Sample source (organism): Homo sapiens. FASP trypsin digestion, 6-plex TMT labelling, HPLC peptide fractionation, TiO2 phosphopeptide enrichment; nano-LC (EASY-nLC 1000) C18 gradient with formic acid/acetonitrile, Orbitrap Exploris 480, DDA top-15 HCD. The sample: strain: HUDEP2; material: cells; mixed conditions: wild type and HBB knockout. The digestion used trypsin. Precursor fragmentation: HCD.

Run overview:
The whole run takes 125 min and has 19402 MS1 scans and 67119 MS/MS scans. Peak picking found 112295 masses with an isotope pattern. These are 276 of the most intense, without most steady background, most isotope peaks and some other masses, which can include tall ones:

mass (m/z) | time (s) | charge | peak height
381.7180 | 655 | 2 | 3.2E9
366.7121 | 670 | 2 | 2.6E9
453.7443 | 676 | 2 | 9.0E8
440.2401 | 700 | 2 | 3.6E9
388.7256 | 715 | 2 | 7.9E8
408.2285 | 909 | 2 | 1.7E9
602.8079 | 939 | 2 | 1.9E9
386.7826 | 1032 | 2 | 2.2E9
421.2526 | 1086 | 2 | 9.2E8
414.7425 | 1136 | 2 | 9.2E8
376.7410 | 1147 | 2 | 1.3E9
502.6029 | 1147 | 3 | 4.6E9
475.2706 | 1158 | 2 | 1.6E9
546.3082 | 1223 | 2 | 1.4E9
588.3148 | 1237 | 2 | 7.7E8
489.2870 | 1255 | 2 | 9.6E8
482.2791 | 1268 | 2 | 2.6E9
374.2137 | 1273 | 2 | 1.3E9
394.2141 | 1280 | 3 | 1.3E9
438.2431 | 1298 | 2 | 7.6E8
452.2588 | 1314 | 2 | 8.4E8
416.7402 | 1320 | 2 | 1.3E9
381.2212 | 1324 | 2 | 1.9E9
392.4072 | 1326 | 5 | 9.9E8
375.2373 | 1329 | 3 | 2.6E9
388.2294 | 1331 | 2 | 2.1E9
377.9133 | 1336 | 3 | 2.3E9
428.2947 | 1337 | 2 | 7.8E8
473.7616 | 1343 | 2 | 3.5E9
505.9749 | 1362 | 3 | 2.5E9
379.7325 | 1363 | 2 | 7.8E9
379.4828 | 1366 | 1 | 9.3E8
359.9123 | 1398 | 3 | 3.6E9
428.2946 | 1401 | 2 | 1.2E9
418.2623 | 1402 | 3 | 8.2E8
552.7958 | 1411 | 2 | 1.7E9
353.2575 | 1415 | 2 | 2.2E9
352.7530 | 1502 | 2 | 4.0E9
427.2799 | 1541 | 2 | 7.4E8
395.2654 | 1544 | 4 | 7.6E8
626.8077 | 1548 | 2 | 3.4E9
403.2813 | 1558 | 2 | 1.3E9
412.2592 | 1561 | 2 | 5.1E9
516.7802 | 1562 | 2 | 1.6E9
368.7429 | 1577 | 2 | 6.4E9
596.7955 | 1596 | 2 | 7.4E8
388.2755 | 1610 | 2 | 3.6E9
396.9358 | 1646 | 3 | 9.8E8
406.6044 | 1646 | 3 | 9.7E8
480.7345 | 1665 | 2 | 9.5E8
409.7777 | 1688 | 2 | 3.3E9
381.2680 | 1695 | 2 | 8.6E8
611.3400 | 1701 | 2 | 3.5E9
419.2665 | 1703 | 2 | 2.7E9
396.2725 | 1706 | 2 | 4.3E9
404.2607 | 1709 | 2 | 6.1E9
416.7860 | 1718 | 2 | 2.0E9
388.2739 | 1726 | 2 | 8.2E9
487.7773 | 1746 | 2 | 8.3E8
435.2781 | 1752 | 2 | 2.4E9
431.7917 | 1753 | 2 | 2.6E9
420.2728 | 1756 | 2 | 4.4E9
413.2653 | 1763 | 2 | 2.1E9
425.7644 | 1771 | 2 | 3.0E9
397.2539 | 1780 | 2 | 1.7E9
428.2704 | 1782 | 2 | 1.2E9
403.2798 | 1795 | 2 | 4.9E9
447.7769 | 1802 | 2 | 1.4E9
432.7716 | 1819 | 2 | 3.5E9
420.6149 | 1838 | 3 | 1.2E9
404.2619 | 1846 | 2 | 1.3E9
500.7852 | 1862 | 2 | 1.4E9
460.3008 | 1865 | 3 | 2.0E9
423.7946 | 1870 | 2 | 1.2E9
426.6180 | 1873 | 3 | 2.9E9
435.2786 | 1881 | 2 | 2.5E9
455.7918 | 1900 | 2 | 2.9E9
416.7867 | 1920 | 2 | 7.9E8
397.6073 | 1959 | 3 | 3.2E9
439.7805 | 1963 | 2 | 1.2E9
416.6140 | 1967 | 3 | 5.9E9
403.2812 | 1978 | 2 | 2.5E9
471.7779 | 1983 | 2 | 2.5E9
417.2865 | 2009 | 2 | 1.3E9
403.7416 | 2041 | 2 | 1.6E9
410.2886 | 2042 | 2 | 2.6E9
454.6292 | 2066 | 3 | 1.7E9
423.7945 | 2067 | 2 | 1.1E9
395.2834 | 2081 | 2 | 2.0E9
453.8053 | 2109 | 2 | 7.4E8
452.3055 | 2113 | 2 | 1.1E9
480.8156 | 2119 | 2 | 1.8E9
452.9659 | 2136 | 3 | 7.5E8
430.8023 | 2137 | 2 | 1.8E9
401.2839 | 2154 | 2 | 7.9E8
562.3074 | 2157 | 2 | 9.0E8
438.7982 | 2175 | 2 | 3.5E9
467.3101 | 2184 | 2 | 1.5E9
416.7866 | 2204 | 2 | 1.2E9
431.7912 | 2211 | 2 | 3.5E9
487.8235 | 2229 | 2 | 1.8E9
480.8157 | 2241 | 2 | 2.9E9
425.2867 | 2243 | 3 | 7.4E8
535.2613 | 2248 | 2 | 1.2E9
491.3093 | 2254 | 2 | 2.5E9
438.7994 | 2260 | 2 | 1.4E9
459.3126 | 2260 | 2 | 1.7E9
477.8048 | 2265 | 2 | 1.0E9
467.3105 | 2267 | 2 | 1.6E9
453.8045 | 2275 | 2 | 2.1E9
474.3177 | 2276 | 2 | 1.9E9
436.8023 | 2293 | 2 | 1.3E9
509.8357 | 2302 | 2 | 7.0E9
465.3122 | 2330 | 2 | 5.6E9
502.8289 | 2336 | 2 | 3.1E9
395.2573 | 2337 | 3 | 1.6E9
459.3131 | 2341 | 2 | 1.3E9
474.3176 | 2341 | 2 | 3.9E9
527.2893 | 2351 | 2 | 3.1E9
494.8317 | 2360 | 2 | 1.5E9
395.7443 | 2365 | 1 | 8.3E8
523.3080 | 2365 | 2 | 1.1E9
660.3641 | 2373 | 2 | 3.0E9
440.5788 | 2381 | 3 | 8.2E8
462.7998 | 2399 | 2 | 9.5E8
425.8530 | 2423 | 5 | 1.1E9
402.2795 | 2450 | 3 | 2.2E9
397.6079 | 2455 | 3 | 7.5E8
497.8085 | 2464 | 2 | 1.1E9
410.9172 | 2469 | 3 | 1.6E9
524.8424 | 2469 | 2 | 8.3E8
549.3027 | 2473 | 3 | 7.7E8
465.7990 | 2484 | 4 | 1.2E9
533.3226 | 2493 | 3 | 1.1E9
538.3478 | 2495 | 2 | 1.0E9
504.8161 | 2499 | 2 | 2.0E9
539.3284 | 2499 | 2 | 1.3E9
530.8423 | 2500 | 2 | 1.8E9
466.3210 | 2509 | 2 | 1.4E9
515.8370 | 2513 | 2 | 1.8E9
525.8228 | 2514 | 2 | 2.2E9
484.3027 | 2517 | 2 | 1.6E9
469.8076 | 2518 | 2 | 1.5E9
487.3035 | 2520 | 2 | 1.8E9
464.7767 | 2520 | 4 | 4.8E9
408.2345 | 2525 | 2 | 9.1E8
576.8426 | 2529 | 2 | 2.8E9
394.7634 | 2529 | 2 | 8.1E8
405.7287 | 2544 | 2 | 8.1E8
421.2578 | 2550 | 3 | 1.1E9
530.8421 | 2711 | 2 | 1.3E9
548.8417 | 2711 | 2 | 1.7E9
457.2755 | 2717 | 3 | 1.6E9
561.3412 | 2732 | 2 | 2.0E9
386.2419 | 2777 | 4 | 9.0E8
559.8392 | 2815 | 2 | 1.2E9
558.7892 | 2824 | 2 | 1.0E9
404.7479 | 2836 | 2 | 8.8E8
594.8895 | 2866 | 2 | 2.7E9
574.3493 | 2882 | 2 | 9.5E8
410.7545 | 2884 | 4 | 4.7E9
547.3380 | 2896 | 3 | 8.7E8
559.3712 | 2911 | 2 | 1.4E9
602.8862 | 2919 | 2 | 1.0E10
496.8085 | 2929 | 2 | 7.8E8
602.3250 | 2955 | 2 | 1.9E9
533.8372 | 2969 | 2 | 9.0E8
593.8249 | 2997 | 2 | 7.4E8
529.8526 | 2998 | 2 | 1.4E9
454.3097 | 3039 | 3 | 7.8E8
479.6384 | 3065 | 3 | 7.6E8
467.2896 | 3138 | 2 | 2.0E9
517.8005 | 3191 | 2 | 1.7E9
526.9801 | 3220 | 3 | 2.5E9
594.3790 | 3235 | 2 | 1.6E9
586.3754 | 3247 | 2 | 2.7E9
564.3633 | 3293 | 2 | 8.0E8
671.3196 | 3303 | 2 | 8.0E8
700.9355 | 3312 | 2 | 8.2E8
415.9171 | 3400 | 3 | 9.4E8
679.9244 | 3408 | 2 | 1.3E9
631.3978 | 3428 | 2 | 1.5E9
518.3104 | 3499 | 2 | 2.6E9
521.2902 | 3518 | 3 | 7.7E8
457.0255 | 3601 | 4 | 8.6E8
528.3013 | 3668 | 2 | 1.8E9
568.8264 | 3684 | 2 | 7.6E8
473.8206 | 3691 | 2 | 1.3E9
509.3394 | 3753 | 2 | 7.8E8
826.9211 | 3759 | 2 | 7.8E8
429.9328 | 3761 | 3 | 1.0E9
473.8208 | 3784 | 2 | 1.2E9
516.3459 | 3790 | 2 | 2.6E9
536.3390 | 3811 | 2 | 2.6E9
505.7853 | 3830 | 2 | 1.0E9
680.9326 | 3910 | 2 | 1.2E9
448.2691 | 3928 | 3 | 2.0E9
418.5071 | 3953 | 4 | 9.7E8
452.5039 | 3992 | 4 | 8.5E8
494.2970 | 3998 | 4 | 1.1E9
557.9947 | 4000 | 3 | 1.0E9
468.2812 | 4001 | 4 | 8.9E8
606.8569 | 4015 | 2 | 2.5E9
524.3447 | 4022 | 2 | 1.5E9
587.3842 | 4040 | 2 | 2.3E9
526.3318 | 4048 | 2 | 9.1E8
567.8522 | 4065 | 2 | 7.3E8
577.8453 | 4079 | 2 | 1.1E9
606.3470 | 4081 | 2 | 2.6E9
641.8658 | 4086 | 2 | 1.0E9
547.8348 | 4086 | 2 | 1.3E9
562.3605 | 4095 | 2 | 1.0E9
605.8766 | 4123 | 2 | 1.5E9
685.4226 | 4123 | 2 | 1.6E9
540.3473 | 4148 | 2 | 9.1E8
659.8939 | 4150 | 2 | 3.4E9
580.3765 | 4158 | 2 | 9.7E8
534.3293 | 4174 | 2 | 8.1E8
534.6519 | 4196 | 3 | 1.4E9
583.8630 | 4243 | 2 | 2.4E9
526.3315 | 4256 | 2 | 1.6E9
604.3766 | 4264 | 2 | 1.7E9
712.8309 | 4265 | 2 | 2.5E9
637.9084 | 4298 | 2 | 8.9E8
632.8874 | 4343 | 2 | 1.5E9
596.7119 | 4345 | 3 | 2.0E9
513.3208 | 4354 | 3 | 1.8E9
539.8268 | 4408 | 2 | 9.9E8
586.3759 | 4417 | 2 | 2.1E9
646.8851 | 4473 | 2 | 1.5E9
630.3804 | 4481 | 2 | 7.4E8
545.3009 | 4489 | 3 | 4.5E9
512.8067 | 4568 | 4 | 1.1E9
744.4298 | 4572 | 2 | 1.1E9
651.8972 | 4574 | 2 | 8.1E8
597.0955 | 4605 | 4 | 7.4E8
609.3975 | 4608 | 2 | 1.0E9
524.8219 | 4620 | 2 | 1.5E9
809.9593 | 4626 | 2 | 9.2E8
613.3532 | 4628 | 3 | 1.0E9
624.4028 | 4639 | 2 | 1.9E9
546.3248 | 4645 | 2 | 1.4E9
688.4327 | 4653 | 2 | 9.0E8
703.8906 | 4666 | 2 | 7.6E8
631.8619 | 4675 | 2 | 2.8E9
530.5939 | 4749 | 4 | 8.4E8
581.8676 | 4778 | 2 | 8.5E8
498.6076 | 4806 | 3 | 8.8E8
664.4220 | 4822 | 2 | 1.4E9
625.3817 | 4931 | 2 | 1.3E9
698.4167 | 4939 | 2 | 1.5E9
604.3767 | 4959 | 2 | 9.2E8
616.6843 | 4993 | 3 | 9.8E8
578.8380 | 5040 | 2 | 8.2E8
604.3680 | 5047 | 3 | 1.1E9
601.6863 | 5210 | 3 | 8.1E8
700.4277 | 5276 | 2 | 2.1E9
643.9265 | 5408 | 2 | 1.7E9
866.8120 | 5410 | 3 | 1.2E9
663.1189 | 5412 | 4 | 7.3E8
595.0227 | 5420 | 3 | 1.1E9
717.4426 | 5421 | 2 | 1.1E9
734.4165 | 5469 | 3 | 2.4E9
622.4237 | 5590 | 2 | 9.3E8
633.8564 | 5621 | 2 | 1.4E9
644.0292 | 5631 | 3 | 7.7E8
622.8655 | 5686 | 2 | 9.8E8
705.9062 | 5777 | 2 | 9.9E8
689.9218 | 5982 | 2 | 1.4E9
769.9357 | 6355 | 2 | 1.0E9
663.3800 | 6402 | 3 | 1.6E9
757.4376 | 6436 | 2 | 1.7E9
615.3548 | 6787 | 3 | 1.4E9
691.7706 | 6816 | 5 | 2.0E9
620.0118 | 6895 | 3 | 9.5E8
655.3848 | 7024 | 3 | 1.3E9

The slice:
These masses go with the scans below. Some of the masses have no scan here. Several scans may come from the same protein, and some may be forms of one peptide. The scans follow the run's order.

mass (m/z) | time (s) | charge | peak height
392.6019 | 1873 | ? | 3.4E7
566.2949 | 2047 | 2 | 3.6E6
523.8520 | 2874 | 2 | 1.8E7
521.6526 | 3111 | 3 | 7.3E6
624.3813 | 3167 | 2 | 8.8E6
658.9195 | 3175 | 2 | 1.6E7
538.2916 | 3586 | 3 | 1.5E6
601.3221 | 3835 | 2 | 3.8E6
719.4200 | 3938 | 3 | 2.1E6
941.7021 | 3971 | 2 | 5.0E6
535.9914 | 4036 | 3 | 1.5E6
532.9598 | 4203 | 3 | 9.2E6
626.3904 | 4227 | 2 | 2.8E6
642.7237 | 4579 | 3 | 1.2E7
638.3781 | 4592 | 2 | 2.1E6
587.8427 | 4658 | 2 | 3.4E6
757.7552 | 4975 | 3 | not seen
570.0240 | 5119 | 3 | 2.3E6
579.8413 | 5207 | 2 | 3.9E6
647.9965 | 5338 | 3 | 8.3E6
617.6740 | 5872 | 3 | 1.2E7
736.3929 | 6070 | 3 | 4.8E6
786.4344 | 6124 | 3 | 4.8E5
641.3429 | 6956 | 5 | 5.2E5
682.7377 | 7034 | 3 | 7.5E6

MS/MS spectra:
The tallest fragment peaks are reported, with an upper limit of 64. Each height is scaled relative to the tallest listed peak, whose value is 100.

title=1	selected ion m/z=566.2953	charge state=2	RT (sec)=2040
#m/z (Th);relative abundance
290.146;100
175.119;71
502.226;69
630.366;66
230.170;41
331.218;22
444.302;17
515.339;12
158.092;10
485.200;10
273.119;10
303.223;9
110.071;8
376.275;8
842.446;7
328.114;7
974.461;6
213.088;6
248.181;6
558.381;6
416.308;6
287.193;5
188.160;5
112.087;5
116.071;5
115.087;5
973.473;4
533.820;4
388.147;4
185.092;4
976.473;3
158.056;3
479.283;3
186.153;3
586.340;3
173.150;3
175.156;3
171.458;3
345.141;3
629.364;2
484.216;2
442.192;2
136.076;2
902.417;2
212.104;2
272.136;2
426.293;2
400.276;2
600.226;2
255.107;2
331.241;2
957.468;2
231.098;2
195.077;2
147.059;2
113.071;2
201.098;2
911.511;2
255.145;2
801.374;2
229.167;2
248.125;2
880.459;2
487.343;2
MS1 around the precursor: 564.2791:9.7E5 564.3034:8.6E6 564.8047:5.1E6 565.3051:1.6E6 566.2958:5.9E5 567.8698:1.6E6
Assignments:
  290.146 y2
  175.119 y1
  502.226 y4
  630.366 b4
  230.170 whole tag
  331.218 b1
  444.302 b2
  515.339 b3
  158.092 y1-NH3
  485.200 y4-NH3
  273.119 y2-NH3
  303.223 a1
  842.446 b6
  328.114 DPD internal
  213.088 DP internal
  416.308 a2
  112.087 Imm-R-NH3
  388.147 y3-NH3
  185.092 DP-CO internal
  484.216 y4-H2O
  272.136 y2-H2O
  426.293 b2-H2O
  600.226 y5-NH3
  957.468 b7
  801.374 y7
  487.343 a3
Suggested sequence: (+229.16)-TIADPDDR
ID confidence: 0.99
Could also be: none
Protein: RNA-binding protein RO60 (RO60, P10155)

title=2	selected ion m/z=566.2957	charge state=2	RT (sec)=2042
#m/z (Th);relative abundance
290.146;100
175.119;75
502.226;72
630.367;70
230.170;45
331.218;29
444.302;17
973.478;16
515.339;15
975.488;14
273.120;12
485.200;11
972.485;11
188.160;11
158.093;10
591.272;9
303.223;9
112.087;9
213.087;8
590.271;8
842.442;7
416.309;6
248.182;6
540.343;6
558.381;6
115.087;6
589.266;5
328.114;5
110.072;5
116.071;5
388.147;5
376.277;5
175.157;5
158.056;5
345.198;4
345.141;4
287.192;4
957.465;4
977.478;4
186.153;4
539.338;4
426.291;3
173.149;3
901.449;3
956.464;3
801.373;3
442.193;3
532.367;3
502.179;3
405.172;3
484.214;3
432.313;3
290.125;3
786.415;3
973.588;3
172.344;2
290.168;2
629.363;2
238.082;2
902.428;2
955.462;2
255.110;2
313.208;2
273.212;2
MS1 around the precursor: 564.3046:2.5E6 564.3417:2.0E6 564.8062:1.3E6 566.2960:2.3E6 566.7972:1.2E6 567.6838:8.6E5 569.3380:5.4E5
Same precursor as scan 1 and at about the same time. Shared peaks include that scan's b3, b4, b6, b7, y1, y2, y4 and y7.
Assignments:
  290.146 y2
  175.119 y1
  502.226 y4
  630.367 b4
  230.170 whole tag
  331.218 b1
  444.302 b2
  515.339 b3
  273.120 y2-NH3
  485.200 y4-NH3
  158.093 y1-NH3
  303.223 a1
  112.087 Imm-R-NH3
  213.087 DP internal
  842.442 b6
  416.309 a2
  328.114 DPD internal
  388.147 y3-NH3
  957.465 b7
  426.291 b2-H2O
  801.373 y7
  405.172 y3
  484.214 y4-H2O
Suggested sequence: (+229.16)-TIADPDDR
ID confidence: 0.99
Could also be: none
Protein: RNA-binding protein RO60 (RO60, P10155)

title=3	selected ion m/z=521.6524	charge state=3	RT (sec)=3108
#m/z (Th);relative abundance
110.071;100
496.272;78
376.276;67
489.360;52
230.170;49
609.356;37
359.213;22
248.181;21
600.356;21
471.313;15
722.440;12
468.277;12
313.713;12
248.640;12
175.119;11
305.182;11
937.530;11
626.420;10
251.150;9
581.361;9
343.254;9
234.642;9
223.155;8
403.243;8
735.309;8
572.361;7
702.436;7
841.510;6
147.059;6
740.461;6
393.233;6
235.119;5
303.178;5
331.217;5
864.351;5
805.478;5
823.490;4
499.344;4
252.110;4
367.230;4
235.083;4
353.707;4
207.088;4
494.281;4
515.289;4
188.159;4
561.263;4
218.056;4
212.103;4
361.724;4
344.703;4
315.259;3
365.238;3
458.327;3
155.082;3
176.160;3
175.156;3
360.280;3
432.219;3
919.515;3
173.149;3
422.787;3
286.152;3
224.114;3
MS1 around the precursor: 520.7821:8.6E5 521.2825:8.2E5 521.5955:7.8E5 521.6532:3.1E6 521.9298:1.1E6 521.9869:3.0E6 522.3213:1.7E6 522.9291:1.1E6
Assignments:
  110.071 Imm-H
  496.272 b2
  376.276 y1
  489.360 y2
  230.170 whole tag
  609.356 b3
  359.213 b1
  722.440 b4
  468.277 a2
  313.713 y3++
  248.640 b2++
  305.182 b3++
  937.530 b6
  626.420 y3
  251.150 HL internal
  581.361 a3
  223.155 HL-CO internal
  403.243 b5-H2O++
  841.510 y5
  740.461 y4
  331.217 a1
  805.478 b5-H2O
  823.490 b5
  252.110 NH internal
  361.724 b4++
  919.515 b6-H2O
  224.114 NH-CO internal
Suggested sequence: (+229.16)-EHLLTNHLK(+229.16)
ID confidence: 0.99
Could also be: none
Protein: RNA-binding protein RO60 (RO60, P10155)

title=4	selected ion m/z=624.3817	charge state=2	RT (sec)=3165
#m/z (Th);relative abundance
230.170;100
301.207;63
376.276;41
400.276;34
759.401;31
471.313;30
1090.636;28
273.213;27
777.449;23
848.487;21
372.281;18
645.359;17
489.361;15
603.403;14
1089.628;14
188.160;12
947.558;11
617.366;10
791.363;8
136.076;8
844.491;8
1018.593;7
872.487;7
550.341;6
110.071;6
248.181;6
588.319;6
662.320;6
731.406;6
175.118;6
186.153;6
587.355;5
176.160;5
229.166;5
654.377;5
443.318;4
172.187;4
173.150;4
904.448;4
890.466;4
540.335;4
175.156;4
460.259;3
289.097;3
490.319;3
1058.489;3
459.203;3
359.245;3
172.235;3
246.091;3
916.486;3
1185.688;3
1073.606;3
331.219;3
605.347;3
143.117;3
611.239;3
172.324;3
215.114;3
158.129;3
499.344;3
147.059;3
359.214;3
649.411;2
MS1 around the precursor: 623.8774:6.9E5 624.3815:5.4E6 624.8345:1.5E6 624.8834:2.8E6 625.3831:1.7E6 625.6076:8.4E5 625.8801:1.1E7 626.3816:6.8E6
Assignments:
  230.170 whole tag
  301.207 b1
  376.276 y1
  400.276 b2
  759.401 b5
  471.313 b3
  273.213 a1
  777.449 y4
  848.487 y5
  372.281 a2
  645.359 b4
  489.361 y2
  603.403 y3
  947.558 y6
  617.366 a4
  844.491 a6
  872.487 b6
  731.406 a5
  443.318 a3
  289.097 C[+71.0371]N internal
  459.203 VAC[+71.0371]N internal
  359.245 y1-NH3
  246.091 AC[+71.0371] internal
Suggested sequence: [+229.1629]-AVAC[+71.0371]NIK[+229.1629]
ID confidence: 0.90
Could also be: none
Protein: A-kinase anchor protein 17A (AKAP17A, Q02040)

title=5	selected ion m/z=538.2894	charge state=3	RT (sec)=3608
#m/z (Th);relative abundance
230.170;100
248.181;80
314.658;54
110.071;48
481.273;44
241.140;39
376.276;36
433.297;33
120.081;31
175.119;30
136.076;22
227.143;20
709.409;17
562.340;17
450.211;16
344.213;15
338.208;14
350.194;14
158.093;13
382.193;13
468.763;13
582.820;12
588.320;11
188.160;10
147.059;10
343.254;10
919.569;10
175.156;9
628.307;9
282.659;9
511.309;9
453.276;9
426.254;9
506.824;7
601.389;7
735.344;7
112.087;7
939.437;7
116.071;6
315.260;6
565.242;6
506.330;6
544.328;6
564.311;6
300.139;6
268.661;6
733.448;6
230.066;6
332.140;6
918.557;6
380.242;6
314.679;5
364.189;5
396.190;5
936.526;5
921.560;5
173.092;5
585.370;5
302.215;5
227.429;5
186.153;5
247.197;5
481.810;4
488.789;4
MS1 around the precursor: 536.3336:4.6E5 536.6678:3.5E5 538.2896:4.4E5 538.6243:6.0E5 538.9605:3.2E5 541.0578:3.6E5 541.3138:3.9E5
Assignments:
  230.170 whole tag
  314.658 b3++
  110.071 Imm-H
  481.273 b2
  241.140 b2++
  376.276 y1
  433.297 y2
  120.081 Imm-F
  136.076 Imm-Y
  709.409 y4
  562.340 y3
  344.213 b1
  628.307 b3
  453.276 a2
  544.328 y3-H2O
  564.311 b3-CH4SO
  396.190 b4++
Suggested sequence: (+229.16)-NHM(+15.99)YLFEGK(+229.16)
ID confidence: 0.99
Could also be: none
Protein: Chromodomain-helicase-DNA-binding protein 1-like (CHD1L, Q86WJ1)

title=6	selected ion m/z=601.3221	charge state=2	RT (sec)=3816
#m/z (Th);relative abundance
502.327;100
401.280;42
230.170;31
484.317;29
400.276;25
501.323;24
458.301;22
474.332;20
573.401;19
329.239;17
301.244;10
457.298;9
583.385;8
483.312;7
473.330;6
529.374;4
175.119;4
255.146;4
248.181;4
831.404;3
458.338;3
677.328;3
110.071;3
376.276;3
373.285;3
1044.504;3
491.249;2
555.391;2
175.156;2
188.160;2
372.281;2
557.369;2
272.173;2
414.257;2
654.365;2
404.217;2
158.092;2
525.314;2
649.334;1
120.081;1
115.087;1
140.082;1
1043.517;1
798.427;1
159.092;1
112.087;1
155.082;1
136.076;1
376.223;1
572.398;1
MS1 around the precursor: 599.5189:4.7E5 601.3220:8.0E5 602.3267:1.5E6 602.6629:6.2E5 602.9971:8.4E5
Assignments:
  230.170 whole tag
  175.119 y1
  255.146 y2-NH3
  831.404 b5
  677.328 b3
  491.249 b2
  272.173 y2
  404.217 b1
  158.092 y1-NH3
  525.314 y5
  649.334 a3
  798.427 y7
  159.092 Imm-W
  112.087 Imm-R-NH3
  376.223 a1
Suggested sequence: [+229.1629]-C[+71.0371]SWPGVPR
ID confidence: 0.90
Could also be: none
Protein: TBC1 domain family member 22B (TBC1D22B, Q9NU19)

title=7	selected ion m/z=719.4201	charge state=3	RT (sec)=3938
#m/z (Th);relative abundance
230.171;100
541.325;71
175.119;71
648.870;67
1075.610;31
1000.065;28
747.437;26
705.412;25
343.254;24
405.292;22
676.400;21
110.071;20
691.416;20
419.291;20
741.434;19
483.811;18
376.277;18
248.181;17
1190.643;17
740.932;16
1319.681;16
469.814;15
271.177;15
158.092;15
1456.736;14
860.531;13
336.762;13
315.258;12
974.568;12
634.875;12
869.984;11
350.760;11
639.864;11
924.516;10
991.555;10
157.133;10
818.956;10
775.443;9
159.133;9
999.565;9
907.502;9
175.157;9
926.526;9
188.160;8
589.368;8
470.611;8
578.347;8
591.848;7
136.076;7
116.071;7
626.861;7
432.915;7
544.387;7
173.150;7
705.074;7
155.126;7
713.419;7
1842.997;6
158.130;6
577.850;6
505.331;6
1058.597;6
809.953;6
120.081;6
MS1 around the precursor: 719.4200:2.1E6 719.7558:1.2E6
Assignments:
  230.171 whole tag
  541.325 b5++
  175.119 y1
  648.870 b7++
  1075.610 y10
  747.437 y7
  705.412 b8++
  343.254 b1
  676.400 y6
  110.071 Imm-H
  419.291 b3++
  741.434 b9++ 13C
  483.811 b4++
  1190.643 y11
  740.932 b9++
  1319.681 y12
  271.177 y2-NH3
  158.092 y1-NH3
  1456.736 y13
  315.258 a1
  974.568 y9
  350.760 b2++
  639.864 b7-H2O++
  818.956 b11-H2O++
  775.443 b10-H2O++
  907.502 y14++
  589.368 y5
  591.848 b6++
  713.419 precursor-H2O+++
Suggested sequence: (+229.16)-LK(+229.16)HEDTNLASSTLLR
ID confidence: 0.80
Could also be: (+229.16)-LK(+229.16)HEDTNLASSTIIR [0.15]
Leucine and isoleucine cannot be told apart here.
Protein: Beta-arrestin-1 (ARRB1, P49407) (or a close relative)

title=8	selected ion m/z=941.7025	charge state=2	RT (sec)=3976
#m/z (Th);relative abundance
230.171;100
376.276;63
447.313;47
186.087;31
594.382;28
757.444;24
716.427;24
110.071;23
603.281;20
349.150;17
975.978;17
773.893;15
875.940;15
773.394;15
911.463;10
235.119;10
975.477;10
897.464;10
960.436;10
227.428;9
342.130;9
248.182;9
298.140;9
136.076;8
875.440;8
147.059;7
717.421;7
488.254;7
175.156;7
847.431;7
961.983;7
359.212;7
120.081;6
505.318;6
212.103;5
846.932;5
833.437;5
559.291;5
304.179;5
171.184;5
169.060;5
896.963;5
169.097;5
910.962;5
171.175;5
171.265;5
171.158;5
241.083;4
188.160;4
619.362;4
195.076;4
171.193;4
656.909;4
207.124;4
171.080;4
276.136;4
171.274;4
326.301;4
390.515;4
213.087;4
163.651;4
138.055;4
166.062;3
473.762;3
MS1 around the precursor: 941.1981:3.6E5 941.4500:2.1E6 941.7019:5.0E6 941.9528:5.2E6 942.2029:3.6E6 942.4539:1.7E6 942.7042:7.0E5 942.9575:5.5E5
Assignments: no ion series assigned
Suggested sequence: no peptide assigned

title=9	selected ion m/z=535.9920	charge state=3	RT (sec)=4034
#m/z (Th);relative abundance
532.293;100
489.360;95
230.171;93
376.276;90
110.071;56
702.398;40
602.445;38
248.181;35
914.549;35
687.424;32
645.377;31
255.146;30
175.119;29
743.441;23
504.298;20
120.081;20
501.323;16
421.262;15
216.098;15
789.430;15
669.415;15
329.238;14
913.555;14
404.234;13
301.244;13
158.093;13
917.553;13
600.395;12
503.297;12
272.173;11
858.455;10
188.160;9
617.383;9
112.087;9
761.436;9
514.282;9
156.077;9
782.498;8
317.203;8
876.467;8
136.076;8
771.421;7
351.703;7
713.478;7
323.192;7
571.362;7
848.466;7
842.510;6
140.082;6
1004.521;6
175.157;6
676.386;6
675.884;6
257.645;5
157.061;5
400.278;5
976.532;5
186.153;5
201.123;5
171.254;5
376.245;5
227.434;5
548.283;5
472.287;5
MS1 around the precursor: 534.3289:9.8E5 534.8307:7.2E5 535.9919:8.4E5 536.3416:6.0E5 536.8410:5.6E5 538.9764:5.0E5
Assignments:
  532.293 b3
  489.360 y2
  230.171 whole tag
  376.276 y1
  702.398 b5
  602.445 y3
  645.377 b4
  504.298 a3
  216.098 SQ internal
  789.430 b6
  404.234 b2
  858.455 b7-H2O
  617.383 a4
  761.436 a6
  514.282 b3-H2O
  317.203 b1
  876.467 b7
  771.421 b6-H2O
  713.478 y4-NH3
  848.466 a7
  1004.521 b8
  976.532 a8
Suggested sequence: (+229.16)-SSQIGSSQLLK(+229.16)
ID confidence: 0.99
Could also be: none
Protein: KAT8 regulatory NSL complex subunit 3 (KANSL3, Q9P2N6)
Probably co-isolated: (+229.16)-VATVSLPR [z=2] - y1 175.119, y2 272.173, b2 400.278, y4 472.287, b3 501.323, b4 600.395, b5 687.424, y7 743.441

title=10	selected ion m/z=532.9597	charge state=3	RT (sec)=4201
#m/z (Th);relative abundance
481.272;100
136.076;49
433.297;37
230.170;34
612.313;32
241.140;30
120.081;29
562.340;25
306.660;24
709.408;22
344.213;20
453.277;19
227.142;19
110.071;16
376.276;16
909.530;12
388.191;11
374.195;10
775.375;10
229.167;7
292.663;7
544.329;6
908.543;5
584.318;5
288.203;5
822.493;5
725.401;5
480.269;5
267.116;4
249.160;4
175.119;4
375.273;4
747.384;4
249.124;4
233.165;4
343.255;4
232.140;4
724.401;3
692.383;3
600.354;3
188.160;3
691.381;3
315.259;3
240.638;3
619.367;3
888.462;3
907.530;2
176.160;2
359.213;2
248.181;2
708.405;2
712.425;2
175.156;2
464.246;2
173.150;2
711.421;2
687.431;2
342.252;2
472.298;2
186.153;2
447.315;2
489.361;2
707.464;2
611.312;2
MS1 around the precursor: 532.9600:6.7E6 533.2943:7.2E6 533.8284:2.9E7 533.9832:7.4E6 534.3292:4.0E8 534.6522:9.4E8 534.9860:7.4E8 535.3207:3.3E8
Compared with scan 5, this peptide measures about 15.99 Da lighter. Recurring here: that scan's b1, b2, b2++, y1, y2, y3 and y4. Moved by the same mass, divided by the ion's charge: scan 5's b3 to 612.313, b3++ to 306.660, b4++ to 388.191.
Assignments:
  481.272 b2
  136.076 Imm-Y
  433.297 y2
  230.170 whole tag
  612.313 b3
  241.140 b2++
  120.081 Imm-F
  562.340 y3
  306.660 b3++
  709.408 y4
  344.213 b1
  453.277 a2
  110.071 Imm-H
  376.276 y1
  388.191 b4++
  775.375 b4
  544.329 y3-H2O
  584.318 a3
  822.493 y5
  747.384 a4
  692.383 y4-NH3
  888.462 b5
  464.246 b2-NH3
Suggested sequence: (+229.16)-NHMYLFEGK(+229.16)
ID confidence: 0.99
Could also be: none
Protein: Chromodomain-helicase-DNA-binding protein 1-like (CHD1L, Q86WJ1)

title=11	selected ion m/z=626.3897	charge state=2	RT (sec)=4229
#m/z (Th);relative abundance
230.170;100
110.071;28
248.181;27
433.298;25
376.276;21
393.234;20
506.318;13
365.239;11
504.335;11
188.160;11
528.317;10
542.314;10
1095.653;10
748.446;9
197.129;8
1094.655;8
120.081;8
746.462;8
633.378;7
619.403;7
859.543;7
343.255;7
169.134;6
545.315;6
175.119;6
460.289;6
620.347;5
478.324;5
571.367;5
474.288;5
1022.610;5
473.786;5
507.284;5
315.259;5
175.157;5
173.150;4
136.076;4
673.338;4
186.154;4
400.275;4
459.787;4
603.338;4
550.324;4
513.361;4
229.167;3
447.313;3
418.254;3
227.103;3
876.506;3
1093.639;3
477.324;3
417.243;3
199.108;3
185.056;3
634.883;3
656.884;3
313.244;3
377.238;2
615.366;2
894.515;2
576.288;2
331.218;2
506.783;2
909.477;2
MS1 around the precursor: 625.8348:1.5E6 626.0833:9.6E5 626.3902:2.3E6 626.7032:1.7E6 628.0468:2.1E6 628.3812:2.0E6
Assignments:
  230.170 whole tag
  433.298 y2
  376.276 y1
  506.318 b2
  504.335 y3
  748.446 b4
  746.462 y5
  633.378 y4
  619.403 b3
  343.255 b1
  478.324 a2
  315.259 a1
  136.076 Imm-Y
  876.506 b6
  615.366 y4-H2O
Suggested sequence: (+229.16)-IYLEAGK(+229.16)
ID confidence: 0.70
Could also be: (+229.16)-IYELAGK(+229.16) [0.05]
The peaks leave doubt about the order of one residue pair.

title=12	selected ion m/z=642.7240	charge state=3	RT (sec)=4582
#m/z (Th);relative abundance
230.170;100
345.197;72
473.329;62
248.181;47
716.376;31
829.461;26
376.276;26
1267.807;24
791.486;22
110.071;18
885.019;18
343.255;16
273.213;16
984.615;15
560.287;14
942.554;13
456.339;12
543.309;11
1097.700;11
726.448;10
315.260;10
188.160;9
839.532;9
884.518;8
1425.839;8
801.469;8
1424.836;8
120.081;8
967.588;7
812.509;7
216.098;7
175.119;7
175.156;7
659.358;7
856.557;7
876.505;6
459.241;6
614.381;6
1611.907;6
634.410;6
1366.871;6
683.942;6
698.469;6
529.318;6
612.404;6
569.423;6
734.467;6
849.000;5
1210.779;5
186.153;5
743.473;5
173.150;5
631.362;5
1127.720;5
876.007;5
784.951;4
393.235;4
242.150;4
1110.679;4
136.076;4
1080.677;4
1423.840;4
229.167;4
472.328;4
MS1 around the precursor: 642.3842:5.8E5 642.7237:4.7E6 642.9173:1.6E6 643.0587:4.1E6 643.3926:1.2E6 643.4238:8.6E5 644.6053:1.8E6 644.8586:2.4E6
Assignments:
  230.170 whole tag
  345.197 b1
  473.329 y2
  716.376 b5
  829.461 b6
  376.276 y1
  1267.807 y9
  791.486 y12++
  984.615 y6
  560.287 b3
  942.554 b7
  1097.700 y7
  726.448 y4-NH3
  839.532 y5-NH3
  801.469 a6
  967.588 y6-NH3
  216.098 NT internal
  659.358 b4
  856.557 y5
  459.241 b2
  634.410 y9++
  1366.871 y10
  683.942 y10++
  612.404 y3-NH3
  734.467 y11++
  1210.779 y8
  743.473 y4
  631.362 a4
  242.150 IQ internal
  1080.677 y7-NH3
Suggested sequence: (+229.16)-N(+0.98)NTVGLIQLNRPK(+229.16)
ID confidence: 0.99
Could also be: none
Protein: Enoyl-CoA hydratase, mitochondrial (ECHS1, P30084)

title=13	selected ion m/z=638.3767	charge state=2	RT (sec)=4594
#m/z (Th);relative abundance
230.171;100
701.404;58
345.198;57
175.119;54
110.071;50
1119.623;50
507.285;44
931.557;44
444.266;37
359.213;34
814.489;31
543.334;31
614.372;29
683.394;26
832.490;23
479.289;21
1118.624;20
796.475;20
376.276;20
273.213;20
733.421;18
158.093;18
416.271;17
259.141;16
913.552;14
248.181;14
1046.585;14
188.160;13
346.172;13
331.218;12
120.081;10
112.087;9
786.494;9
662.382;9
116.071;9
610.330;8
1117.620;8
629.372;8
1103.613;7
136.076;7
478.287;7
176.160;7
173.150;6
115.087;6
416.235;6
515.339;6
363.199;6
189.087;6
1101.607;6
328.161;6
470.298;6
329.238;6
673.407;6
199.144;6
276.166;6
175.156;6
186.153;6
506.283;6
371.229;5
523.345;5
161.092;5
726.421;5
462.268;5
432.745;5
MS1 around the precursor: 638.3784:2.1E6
Assignments:
  230.171 whole tag
  701.404 b5
  345.198 b1
  175.119 y1
  931.557 y9
  444.266 b2
  814.489 b6
  543.334 b3
  614.372 b4
  683.394 b5-H2O
  832.490 y8
  796.475 b6-H2O
  733.421 y7
  158.093 y1-NH3
  416.271 a2
  259.141 y2-NH3
  913.552 b7
  346.172 y3-NH3
  112.087 Imm-R-NH3
  786.494 a6
  662.382 y6
  629.372 precursor-H2O++
  515.339 a3
  363.199 y3
  189.087 ST internal
  673.407 a5
  199.144 VV internal
  276.166 y2
  371.229 VASL internal
  161.092 ST-CO internal
  462.268 y4
Suggested sequence: (+229.16)-DVVASLVSTR
ID confidence: 0.99
Could also be: none
Protein: Neogenin (NEO1, Q92859)

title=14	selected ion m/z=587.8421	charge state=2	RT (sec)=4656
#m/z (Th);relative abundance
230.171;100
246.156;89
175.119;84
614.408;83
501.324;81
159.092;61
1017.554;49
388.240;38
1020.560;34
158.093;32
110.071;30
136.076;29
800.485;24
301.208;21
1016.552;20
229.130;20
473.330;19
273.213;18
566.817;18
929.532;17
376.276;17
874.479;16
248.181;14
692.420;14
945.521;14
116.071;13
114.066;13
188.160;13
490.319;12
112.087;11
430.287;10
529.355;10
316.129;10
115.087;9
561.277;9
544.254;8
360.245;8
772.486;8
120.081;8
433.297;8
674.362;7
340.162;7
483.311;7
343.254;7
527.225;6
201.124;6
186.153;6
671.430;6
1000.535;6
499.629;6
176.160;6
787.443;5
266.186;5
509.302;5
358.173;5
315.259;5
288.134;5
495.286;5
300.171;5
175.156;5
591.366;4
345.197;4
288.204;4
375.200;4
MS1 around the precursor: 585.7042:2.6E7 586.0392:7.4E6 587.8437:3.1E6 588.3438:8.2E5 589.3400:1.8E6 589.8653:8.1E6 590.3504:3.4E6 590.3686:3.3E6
Assignments:
  230.171 whole tag
  246.156 y2
  175.119 y1
  614.408 b4
  501.324 b3
  159.092 Imm-W
  388.240 b2
  158.093 y1-NH3
  800.485 b5
  301.208 b1
  229.130 y2-NH3
  473.330 a3
  273.213 a1
  929.532 b6
  874.479 y7
  112.087 Imm-R-NH3
  316.129 WE internal
  561.277 y4
  544.254 y4-NH3
  360.245 a2
  674.362 y5
  483.311 b3-H2O
  201.124 SL internal
  787.443 y6
  358.173 y3-NH3
  288.134 WE-CO internal
  300.171 IW internal
  375.200 y3
Suggested sequence: (+229.16)-ASLIWEAR
ID confidence: 0.99
Could also be: none
Protein: Uncharacterized protein KIAA1671 (KIAA1671, Q9BY89)
Probably co-isolated: (+229.16)-ISVYYNEATGGK(+229.16) [z=3] - y1 376.276, b2 430.287, y2 433.297, y3 490.319, b3 529.355, y4 591.366, b4 692.420

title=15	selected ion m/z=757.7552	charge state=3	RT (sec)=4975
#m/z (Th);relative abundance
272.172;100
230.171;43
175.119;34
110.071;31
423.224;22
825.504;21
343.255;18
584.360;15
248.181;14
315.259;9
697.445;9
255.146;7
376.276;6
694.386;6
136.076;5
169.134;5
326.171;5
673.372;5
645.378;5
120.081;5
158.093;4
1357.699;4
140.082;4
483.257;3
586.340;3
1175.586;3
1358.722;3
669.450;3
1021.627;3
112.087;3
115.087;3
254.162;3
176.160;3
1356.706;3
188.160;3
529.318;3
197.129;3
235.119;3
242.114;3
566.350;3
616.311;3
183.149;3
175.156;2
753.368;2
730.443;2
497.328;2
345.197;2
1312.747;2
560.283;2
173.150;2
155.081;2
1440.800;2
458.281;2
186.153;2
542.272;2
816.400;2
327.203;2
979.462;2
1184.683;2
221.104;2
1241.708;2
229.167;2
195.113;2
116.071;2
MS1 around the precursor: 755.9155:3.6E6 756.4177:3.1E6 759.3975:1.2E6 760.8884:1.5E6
Assignments:
  272.172 y2
  230.171 whole tag
  175.119 y1
  110.071 Imm-H
  423.224 PPLD internal
  825.504 b6
  343.255 b1
  584.360 b4
  315.259 a1
  697.445 b5
  255.146 y2-NH3
  694.386 y6
  136.076 Imm-Y
  169.134 PV-CO internal
  326.171 PLD internal
  158.093 y1-NH3
  483.257 y4-NH3
  669.450 a5
  1021.627 b8
  112.087 Imm-R-NH3
  254.162 y2-H2O
  197.129 PV internal
  235.119 HP internal
  242.114 PGS internal
  566.350 b4-H2O
  616.311 PVYGAQ internal
  497.328 b3
  1312.747 b11
  155.081 PG internal
  1440.800 b12
  1184.683 b9
  1241.708 b10
  195.113 PP internal
Suggested sequence: (+229.16)-LPGSIQPVYGAQHPPLDPR
ID confidence: 0.99
Could also be: none
Protein: TBC1 domain family member 22B (TBC1D22B, Q9NU19)

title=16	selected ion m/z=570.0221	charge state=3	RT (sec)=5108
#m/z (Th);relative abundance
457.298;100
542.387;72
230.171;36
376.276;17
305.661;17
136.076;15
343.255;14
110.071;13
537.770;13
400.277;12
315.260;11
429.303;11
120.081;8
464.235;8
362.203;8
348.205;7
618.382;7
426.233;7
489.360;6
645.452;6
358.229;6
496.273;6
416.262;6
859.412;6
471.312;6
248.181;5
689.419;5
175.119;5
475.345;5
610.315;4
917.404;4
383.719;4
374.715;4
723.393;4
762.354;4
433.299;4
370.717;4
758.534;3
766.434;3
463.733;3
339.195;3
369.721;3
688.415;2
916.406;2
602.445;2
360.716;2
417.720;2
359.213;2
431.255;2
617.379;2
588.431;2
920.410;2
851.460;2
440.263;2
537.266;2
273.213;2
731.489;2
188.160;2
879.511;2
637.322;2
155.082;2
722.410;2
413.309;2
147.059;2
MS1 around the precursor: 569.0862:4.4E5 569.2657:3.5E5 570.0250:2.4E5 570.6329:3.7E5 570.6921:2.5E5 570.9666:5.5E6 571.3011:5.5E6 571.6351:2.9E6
Assignments:
  230.171 whole tag
  376.276 y1
  305.661 b3++
  110.071 Imm-H
  429.303 y6++
  362.203 b4++
  426.233 b5++
  645.452 y4
  496.273 b2
  475.345 y2
  610.315 b3
  723.393 b4
  758.534 y5
  417.720 b5-NH3++
  359.213 b1
  588.431 y3
  851.460 b5
Suggested sequence: (+229.16)-EHNLQVLGLVK(+229.16)
ID confidence: 0.99
Could also be: none
Protein: Neogenin (NEO1, Q92859)

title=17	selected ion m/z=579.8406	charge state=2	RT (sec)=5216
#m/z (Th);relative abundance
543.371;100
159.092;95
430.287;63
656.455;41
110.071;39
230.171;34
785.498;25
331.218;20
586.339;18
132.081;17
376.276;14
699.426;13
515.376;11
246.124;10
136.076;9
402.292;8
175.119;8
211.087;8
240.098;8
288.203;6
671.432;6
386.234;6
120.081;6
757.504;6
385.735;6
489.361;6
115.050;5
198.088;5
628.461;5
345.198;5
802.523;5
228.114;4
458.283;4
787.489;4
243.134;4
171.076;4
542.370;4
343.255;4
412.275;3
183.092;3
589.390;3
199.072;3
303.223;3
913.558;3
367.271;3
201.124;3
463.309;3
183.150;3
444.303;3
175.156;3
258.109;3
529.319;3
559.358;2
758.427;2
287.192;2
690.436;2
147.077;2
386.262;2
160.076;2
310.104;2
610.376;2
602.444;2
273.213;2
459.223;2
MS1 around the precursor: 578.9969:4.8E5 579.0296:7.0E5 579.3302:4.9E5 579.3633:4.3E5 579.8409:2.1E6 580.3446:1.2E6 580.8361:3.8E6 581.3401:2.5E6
Assignments: no ion series assigned
Suggested sequence: not identified
Seems to contain ions of: (+229.16)-DIAGIHLPTNVK(+229.16) [z=3] - y1 376.276, b2 458.283, b3 529.319, b4 586.339, y3 589.390, y4 690.436, b5 699.426, y5 787.489

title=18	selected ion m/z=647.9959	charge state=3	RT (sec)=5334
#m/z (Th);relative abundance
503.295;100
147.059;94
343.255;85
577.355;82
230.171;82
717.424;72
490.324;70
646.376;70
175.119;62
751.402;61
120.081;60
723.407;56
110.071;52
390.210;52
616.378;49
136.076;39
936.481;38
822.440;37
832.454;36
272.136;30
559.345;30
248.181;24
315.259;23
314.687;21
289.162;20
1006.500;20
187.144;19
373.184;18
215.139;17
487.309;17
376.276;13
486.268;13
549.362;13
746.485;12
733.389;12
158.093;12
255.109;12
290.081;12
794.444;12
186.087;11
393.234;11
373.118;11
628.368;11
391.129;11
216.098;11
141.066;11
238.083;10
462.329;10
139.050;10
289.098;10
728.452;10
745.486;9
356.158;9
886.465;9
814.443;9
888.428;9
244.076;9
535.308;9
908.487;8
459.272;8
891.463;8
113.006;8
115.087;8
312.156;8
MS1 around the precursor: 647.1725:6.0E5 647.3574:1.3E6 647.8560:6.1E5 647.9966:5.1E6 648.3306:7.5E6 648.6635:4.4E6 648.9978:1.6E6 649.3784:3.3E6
Assignments:
  503.295 y4
  343.255 b1
  577.355 b3
  230.171 whole tag
  717.424 y6
  490.324 b2
  175.119 y1
  751.402 b4
  120.081 Imm-F
  723.407 a4
  390.210 y3
  616.378 y5
  936.481 b6
  822.440 b5
  832.454 y7
  272.136 y2-NH3
  559.345 b3-H2O
  315.259 a1
  289.162 y2
  1006.500 y8
  187.144 TI-CO internal
  373.184 y3-NH3
  215.139 TI internal
  486.268 y4-NH3
  549.362 a3
  733.389 b4-H2O
  158.093 y1-NH3
  290.081 C[+71.0371]D internal
  794.444 a5
  186.087 AN internal
  373.118 C[+71.0371]DT-H2O internal
  391.129 C[+71.0371]DT internal
  216.098 TN internal
  462.329 a2
  289.098 NC[+71.0371] internal
  814.443 y7-H2O
  908.487 a6
Suggested sequence: [+229.1629]-LFSC[+71.0371]ANC[+71.0371]DTILTNR
ID confidence: 0.90
Could also be: none
Protein: Protein yippee-like 5 (YPEL5, P62699)

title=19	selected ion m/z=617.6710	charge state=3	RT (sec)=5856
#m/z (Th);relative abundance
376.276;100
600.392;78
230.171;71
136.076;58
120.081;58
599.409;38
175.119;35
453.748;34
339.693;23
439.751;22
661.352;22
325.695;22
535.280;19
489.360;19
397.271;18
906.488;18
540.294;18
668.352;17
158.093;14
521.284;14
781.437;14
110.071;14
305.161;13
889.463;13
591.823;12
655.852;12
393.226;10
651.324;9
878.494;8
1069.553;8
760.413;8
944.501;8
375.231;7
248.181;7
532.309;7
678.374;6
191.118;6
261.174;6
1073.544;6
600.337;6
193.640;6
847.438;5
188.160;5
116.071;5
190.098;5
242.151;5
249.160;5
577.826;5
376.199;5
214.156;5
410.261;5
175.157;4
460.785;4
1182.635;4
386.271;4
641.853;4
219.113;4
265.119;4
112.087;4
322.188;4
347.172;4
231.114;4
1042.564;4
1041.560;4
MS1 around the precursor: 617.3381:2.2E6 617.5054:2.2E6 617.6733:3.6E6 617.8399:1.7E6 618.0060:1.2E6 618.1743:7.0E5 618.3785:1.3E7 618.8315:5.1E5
Assignments:
  230.171 whole tag
  136.076 Imm-Y
  120.081 Imm-F
  175.119 y1
  453.748 b5++
  339.693 b3++
  661.352 b3-NH3
  535.280 b6++
  906.488 b5
  540.294 y4
  668.352 y5
  158.093 y1-NH3
  781.437 y6
  305.161 y2-NH3
  889.463 b5-NH3
  591.823 b7++
  655.852 b8++
  393.226 y3
  651.324 y10++
  878.494 a5
  1069.553 b6
  760.413 b4-NH3
  944.501 y7
  532.309 b2-NH3
  678.374 b3
  191.118 FA-CO internal
  1073.544 y8
  193.640 b1++
  242.151 LQ internal
  376.199 y3-NH3
  214.156 LQ-CO internal
  1182.635 b7
  386.271 b1
  219.113 FA internal
  112.087 Imm-R-NH3
  322.188 y2
  347.172 QFA internal
  1042.564 a6 13C
  1041.560 a6
Suggested sequence: (+229.16)-RYEVEYLQFAFR with an M+1 precursor
ID confidence: 0.90
Could also be: none
Protein: TBC1 domain family member 22B (TBC1D22B, Q9NU19)

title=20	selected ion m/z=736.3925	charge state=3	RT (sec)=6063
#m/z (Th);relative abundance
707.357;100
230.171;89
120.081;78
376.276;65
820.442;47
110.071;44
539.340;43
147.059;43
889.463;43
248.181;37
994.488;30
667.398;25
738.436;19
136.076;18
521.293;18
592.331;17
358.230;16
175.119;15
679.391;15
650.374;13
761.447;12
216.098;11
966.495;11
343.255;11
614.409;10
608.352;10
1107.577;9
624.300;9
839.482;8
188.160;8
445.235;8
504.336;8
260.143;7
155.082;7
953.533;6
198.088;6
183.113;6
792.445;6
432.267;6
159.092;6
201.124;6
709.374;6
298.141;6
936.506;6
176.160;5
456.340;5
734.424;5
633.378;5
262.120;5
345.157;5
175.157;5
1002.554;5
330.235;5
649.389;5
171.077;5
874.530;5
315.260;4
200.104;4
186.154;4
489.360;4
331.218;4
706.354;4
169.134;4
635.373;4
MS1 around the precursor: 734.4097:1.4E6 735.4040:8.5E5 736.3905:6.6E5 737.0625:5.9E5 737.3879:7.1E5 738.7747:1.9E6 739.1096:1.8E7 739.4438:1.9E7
Assignments:
  707.357 b4
  230.171 whole tag
  120.081 Imm-F
  376.276 y1
  820.442 b5
  539.340 y2
  994.488 b6
  667.398 y3
  738.436 y4
  136.076 Imm-Y
  521.293 b2
  592.331 b3
  358.230 b1
  650.374 y3-NH3
  216.098 NT internal
  966.495 a6
  1107.577 b7
  839.482 y5
  953.533 y6
  198.088 NT-H2O internal
  792.445 a5
  936.506 y6-NH3
  262.120 FN internal
  330.235 a1
  649.389 y3-H2O
  200.104 AQ internal
Suggested sequence: [+229.1629]-QYADIC[+71.0371]LFNTAQYK[+229.1629]
ID confidence: 0.90
Could also be: none
Protein: Beta-arrestin-1 (ARRB1, P49407)
Probably co-isolated: (+229.16)-LLSAM(+15.99)LVSEGDLTEQK(+229.16) [z=3] - b2 456.340, y2 504.336, b4 614.409, y3 633.378, y4 734.424, b5 761.447, b6 874.530

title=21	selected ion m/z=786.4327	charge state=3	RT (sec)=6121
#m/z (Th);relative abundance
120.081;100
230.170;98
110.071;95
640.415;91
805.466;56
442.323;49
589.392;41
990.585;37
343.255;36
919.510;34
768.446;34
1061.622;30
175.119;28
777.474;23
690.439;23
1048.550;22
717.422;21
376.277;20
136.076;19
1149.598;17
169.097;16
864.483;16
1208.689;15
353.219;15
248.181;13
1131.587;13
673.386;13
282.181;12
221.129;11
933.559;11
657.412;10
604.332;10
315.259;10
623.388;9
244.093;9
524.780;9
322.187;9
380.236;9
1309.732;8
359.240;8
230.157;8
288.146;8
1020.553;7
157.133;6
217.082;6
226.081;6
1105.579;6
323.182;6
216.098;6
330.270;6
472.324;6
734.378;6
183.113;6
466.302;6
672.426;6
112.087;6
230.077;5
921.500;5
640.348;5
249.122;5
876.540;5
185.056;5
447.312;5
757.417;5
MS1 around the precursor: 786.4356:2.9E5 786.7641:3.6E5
Assignments:
  120.081 Imm-F
  230.170 whole tag
  110.071 Imm-H
  640.415 y6
  805.466 b5
  442.323 b2
  589.392 b3
  990.585 y10
  343.255 b1
  919.510 b6
  1061.622 y11
  175.119 y1
  777.474 y7
  690.439 b4
  1048.550 b7
  1149.598 b8
  169.097 PA internal
  1208.689 y12
  353.219 PAIA internal
  1131.587 b8-H2O
  282.181 PAI internal
  221.129 FT-CO internal
  933.559 y9
  315.259 a1
  623.388 y6-NH3
  244.093 NE internal
  1309.732 y13
  359.240 y3
  1020.553 a7
  217.082 TD internal
  226.081 NE-H2O internal
  216.098 NE-CO internal
  472.324 y4
  466.302 PAIAL internal
  672.426 b4-H2O
  112.087 Imm-R-NH3
  230.077 DN internal
  249.122 FT internal
  876.540 y8
Suggested sequence: (+229.16)-IVFTDNETFAGGVHPAIALR
ID confidence: 0.99
Could also be: none
Protein: RNA-binding protein RO60 (RO60, P10155)

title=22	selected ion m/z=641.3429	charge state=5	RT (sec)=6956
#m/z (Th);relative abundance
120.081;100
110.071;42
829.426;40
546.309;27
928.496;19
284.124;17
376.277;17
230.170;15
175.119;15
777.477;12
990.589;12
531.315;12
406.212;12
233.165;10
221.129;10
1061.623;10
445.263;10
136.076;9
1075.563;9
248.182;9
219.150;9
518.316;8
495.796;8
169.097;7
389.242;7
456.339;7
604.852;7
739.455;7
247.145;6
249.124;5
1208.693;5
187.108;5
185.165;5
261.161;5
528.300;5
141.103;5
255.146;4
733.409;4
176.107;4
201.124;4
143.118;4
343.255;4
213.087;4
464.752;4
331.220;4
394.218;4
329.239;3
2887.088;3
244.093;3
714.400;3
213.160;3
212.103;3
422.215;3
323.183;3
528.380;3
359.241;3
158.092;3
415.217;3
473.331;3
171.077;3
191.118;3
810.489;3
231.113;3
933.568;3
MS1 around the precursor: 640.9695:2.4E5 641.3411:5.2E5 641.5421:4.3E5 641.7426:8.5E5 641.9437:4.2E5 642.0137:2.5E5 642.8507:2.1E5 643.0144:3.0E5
Compared with scan 21, this peptide measures about 845.40 Da heavier. Recurring here: that scan's y1, y3, y7, y9, y10, y11 and y12.
Assignments:
  120.081 Imm-F
  110.071 Imm-H
  829.426 b6
  546.309 b3
  928.496 b7
  284.124 PAD internal
  230.170 whole tag
  175.119 y1
  777.477 y7
  990.589 y10
  531.315 y11++
  233.165 FI-CO internal
  221.129 FT-CO internal
  1061.623 y11
  445.263 b2
  1075.563 b8
  219.150 VF-CO internal
  518.316 a3
  495.796 y10++
  169.097 PA internal
  389.242 y7++
  604.852 y12++
  247.145 VF internal
  249.124 FT internal
  1208.693 y12
  185.165 IV-CO internal
  261.161 FI internal
  528.300 b3-H2O
  141.103 PA-CO internal
  331.220 b1
  244.093 NE internal
  714.400 b5
  213.160 IV internal
  359.241 y3
  158.092 y1-NH3
  231.113 FT-H2O internal
  933.568 y9
Suggested sequence: (+229.16)-TNTPADVFIVFTDNETFAGGVHPAIALR
ID confidence: 0.99
Could also be: none
Protein: RNA-binding protein RO60 (RO60, P10155)

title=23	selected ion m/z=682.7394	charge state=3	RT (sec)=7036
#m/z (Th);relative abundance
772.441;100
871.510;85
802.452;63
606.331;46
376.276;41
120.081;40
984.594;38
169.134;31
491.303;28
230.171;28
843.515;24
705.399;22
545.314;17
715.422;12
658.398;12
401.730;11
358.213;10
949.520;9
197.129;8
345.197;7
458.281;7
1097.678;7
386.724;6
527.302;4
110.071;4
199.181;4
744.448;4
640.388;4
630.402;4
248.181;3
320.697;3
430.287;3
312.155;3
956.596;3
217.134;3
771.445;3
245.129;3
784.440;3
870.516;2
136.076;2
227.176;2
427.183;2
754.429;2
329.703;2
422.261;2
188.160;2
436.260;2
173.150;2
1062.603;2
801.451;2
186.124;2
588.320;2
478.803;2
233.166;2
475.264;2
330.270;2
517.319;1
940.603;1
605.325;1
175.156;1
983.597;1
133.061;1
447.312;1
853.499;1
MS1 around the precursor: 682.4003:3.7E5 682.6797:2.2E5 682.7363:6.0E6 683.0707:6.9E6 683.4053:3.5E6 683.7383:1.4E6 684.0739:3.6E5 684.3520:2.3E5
Assignments:
  772.441 b6
  871.510 b7
  802.452 y5
  606.331 y3
  376.276 y1
  120.081 Imm-F
  984.594 b8
  169.134 PV-CO internal
  491.303 y2
  230.171 whole tag
  843.515 a7
  705.399 y4
  545.314 b3
  715.422 b5
  658.398 b4
  401.730 y5++
  358.213 LFP internal
  949.520 y6
  197.129 PV internal
  345.197 b1
  458.281 b2
  1097.678 b9
  527.302 b3-H2O
  199.181 LL-CO internal
  744.448 a6
  640.388 b4-H2O
  630.402 a4
  430.287 a2
  312.155 PVD internal
  956.596 a8
  217.134 FP-CO internal
  245.129 FP internal
  784.440 y5-H2O
  227.176 LL internal
  427.183 PVDD internal
  754.429 b6-H2O
  1062.603 y7
  588.320 y3-H2O
  475.264 y6++
  517.319 a3
  853.499 b7-H2O
Suggested sequence: (+229.16)-DLSLGGVLLFPVDDK(+229.16)
ID confidence: 0.90
Could also be: none
Protein: Chromodomain-helicase-DNA-binding protein 1-like (CHD1L, Q86WJ1)

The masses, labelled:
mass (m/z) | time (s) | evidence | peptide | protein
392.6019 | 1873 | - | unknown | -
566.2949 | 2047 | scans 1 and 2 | (+229.16)-TIADPDDR | RO60
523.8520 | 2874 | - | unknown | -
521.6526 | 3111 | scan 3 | (+229.16)-EHLLTNHLK(+229.16) | RO60
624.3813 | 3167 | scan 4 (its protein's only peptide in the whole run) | [+229.1629]-AVAC[+71.0371]NIK[+229.1629] | AKAP17A (rests on one peptide)
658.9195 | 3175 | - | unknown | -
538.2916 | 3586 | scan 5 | (+229.16)-NHM(+15.99)YLFEGK(+229.16) | CHD1L
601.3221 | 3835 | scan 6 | [+229.1629]-C[+71.0371]SWPGVPR | TBC1D22B
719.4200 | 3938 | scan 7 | (+229.16)-LK(+229.16)HEDTNLASSTLLR (I or L uncertain) | ARRB1 (or a close relative)
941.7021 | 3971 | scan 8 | unknown | -
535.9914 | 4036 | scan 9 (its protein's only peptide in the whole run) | (+229.16)-SSQIGSSQLLK(+229.16) | KANSL3 (rests on one peptide)
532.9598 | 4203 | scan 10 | (+229.16)-NHMYLFEGK(+229.16) | CHD1L
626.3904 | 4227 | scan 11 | (+229.16)-IYLEAGK(+229.16) (uncertain) | -
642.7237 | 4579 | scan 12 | (+229.16)-N(+0.98)NTVGLIQLNRPK(+229.16) | ECHS1
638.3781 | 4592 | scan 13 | (+229.16)-DVVASLVSTR | NEO1
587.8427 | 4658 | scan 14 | (+229.16)-ASLIWEAR | KIAA1671
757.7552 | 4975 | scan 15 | (+229.16)-LPGSIQPVYGAQHPPLDPR | TBC1D22B
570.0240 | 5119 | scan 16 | (+229.16)-EHNLQVLGLVK(+229.16) | NEO1
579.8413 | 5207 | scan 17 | unknown | -
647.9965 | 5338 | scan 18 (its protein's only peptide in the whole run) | [+229.1629]-LFSC[+71.0371]ANC[+71.0371]DTILTNR | YPEL5 (rests on one peptide)
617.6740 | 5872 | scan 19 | (+229.16)-RYEVEYLQFAFR with an M+1 precursor | TBC1D22B
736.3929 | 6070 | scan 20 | [+229.1629]-QYADIC[+71.0371]LFNTAQYK[+229.1629] | ARRB1
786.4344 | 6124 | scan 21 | (+229.16)-IVFTDNETFAGGVHPAIALR | RO60
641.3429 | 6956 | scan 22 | (+229.16)-TNTPADVFIVFTDNETFAGGVHPAIALR | RO60
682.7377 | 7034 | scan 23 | (+229.16)-DLSLGGVLLFPVDDK(+229.16) | CHD1L

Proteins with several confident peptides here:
- Scans 1, 2, 3, 21 and 22: 4 peptides of RNA-binding protein RO60 (RO60, P10155). These scans cover residues 256-264, 457-484 and 507-514 of its 538 residues.
- Scans 5, 10 and 23: 2 peptides of Chromodomain-helicase-DNA-binding protein 1-like (CHD1L, Q86WJ1). These scans cover residues 570-578 and 774-788 of its 897 residues.
- Scans 6, 15 and 19: 3 peptides of TBC1 domain family member 22B (TBC1D22B, Q9NU19). These scans cover residues 16-34, 206-213 and 397-408 of its 505 residues.
- Scans 7 and 20: 2 peptides of Beta-arrestin-1 (ARRB1, P49407). These scans cover residues 237-250 and 293-307 of its 418 residues. 1 of the peptides could also come from a close relative.
- Scans 13 and 16: 2 peptides of Neogenin (NEO1, Q92859). These scans cover residues 392-402 and 444-453 of its 1461 residues.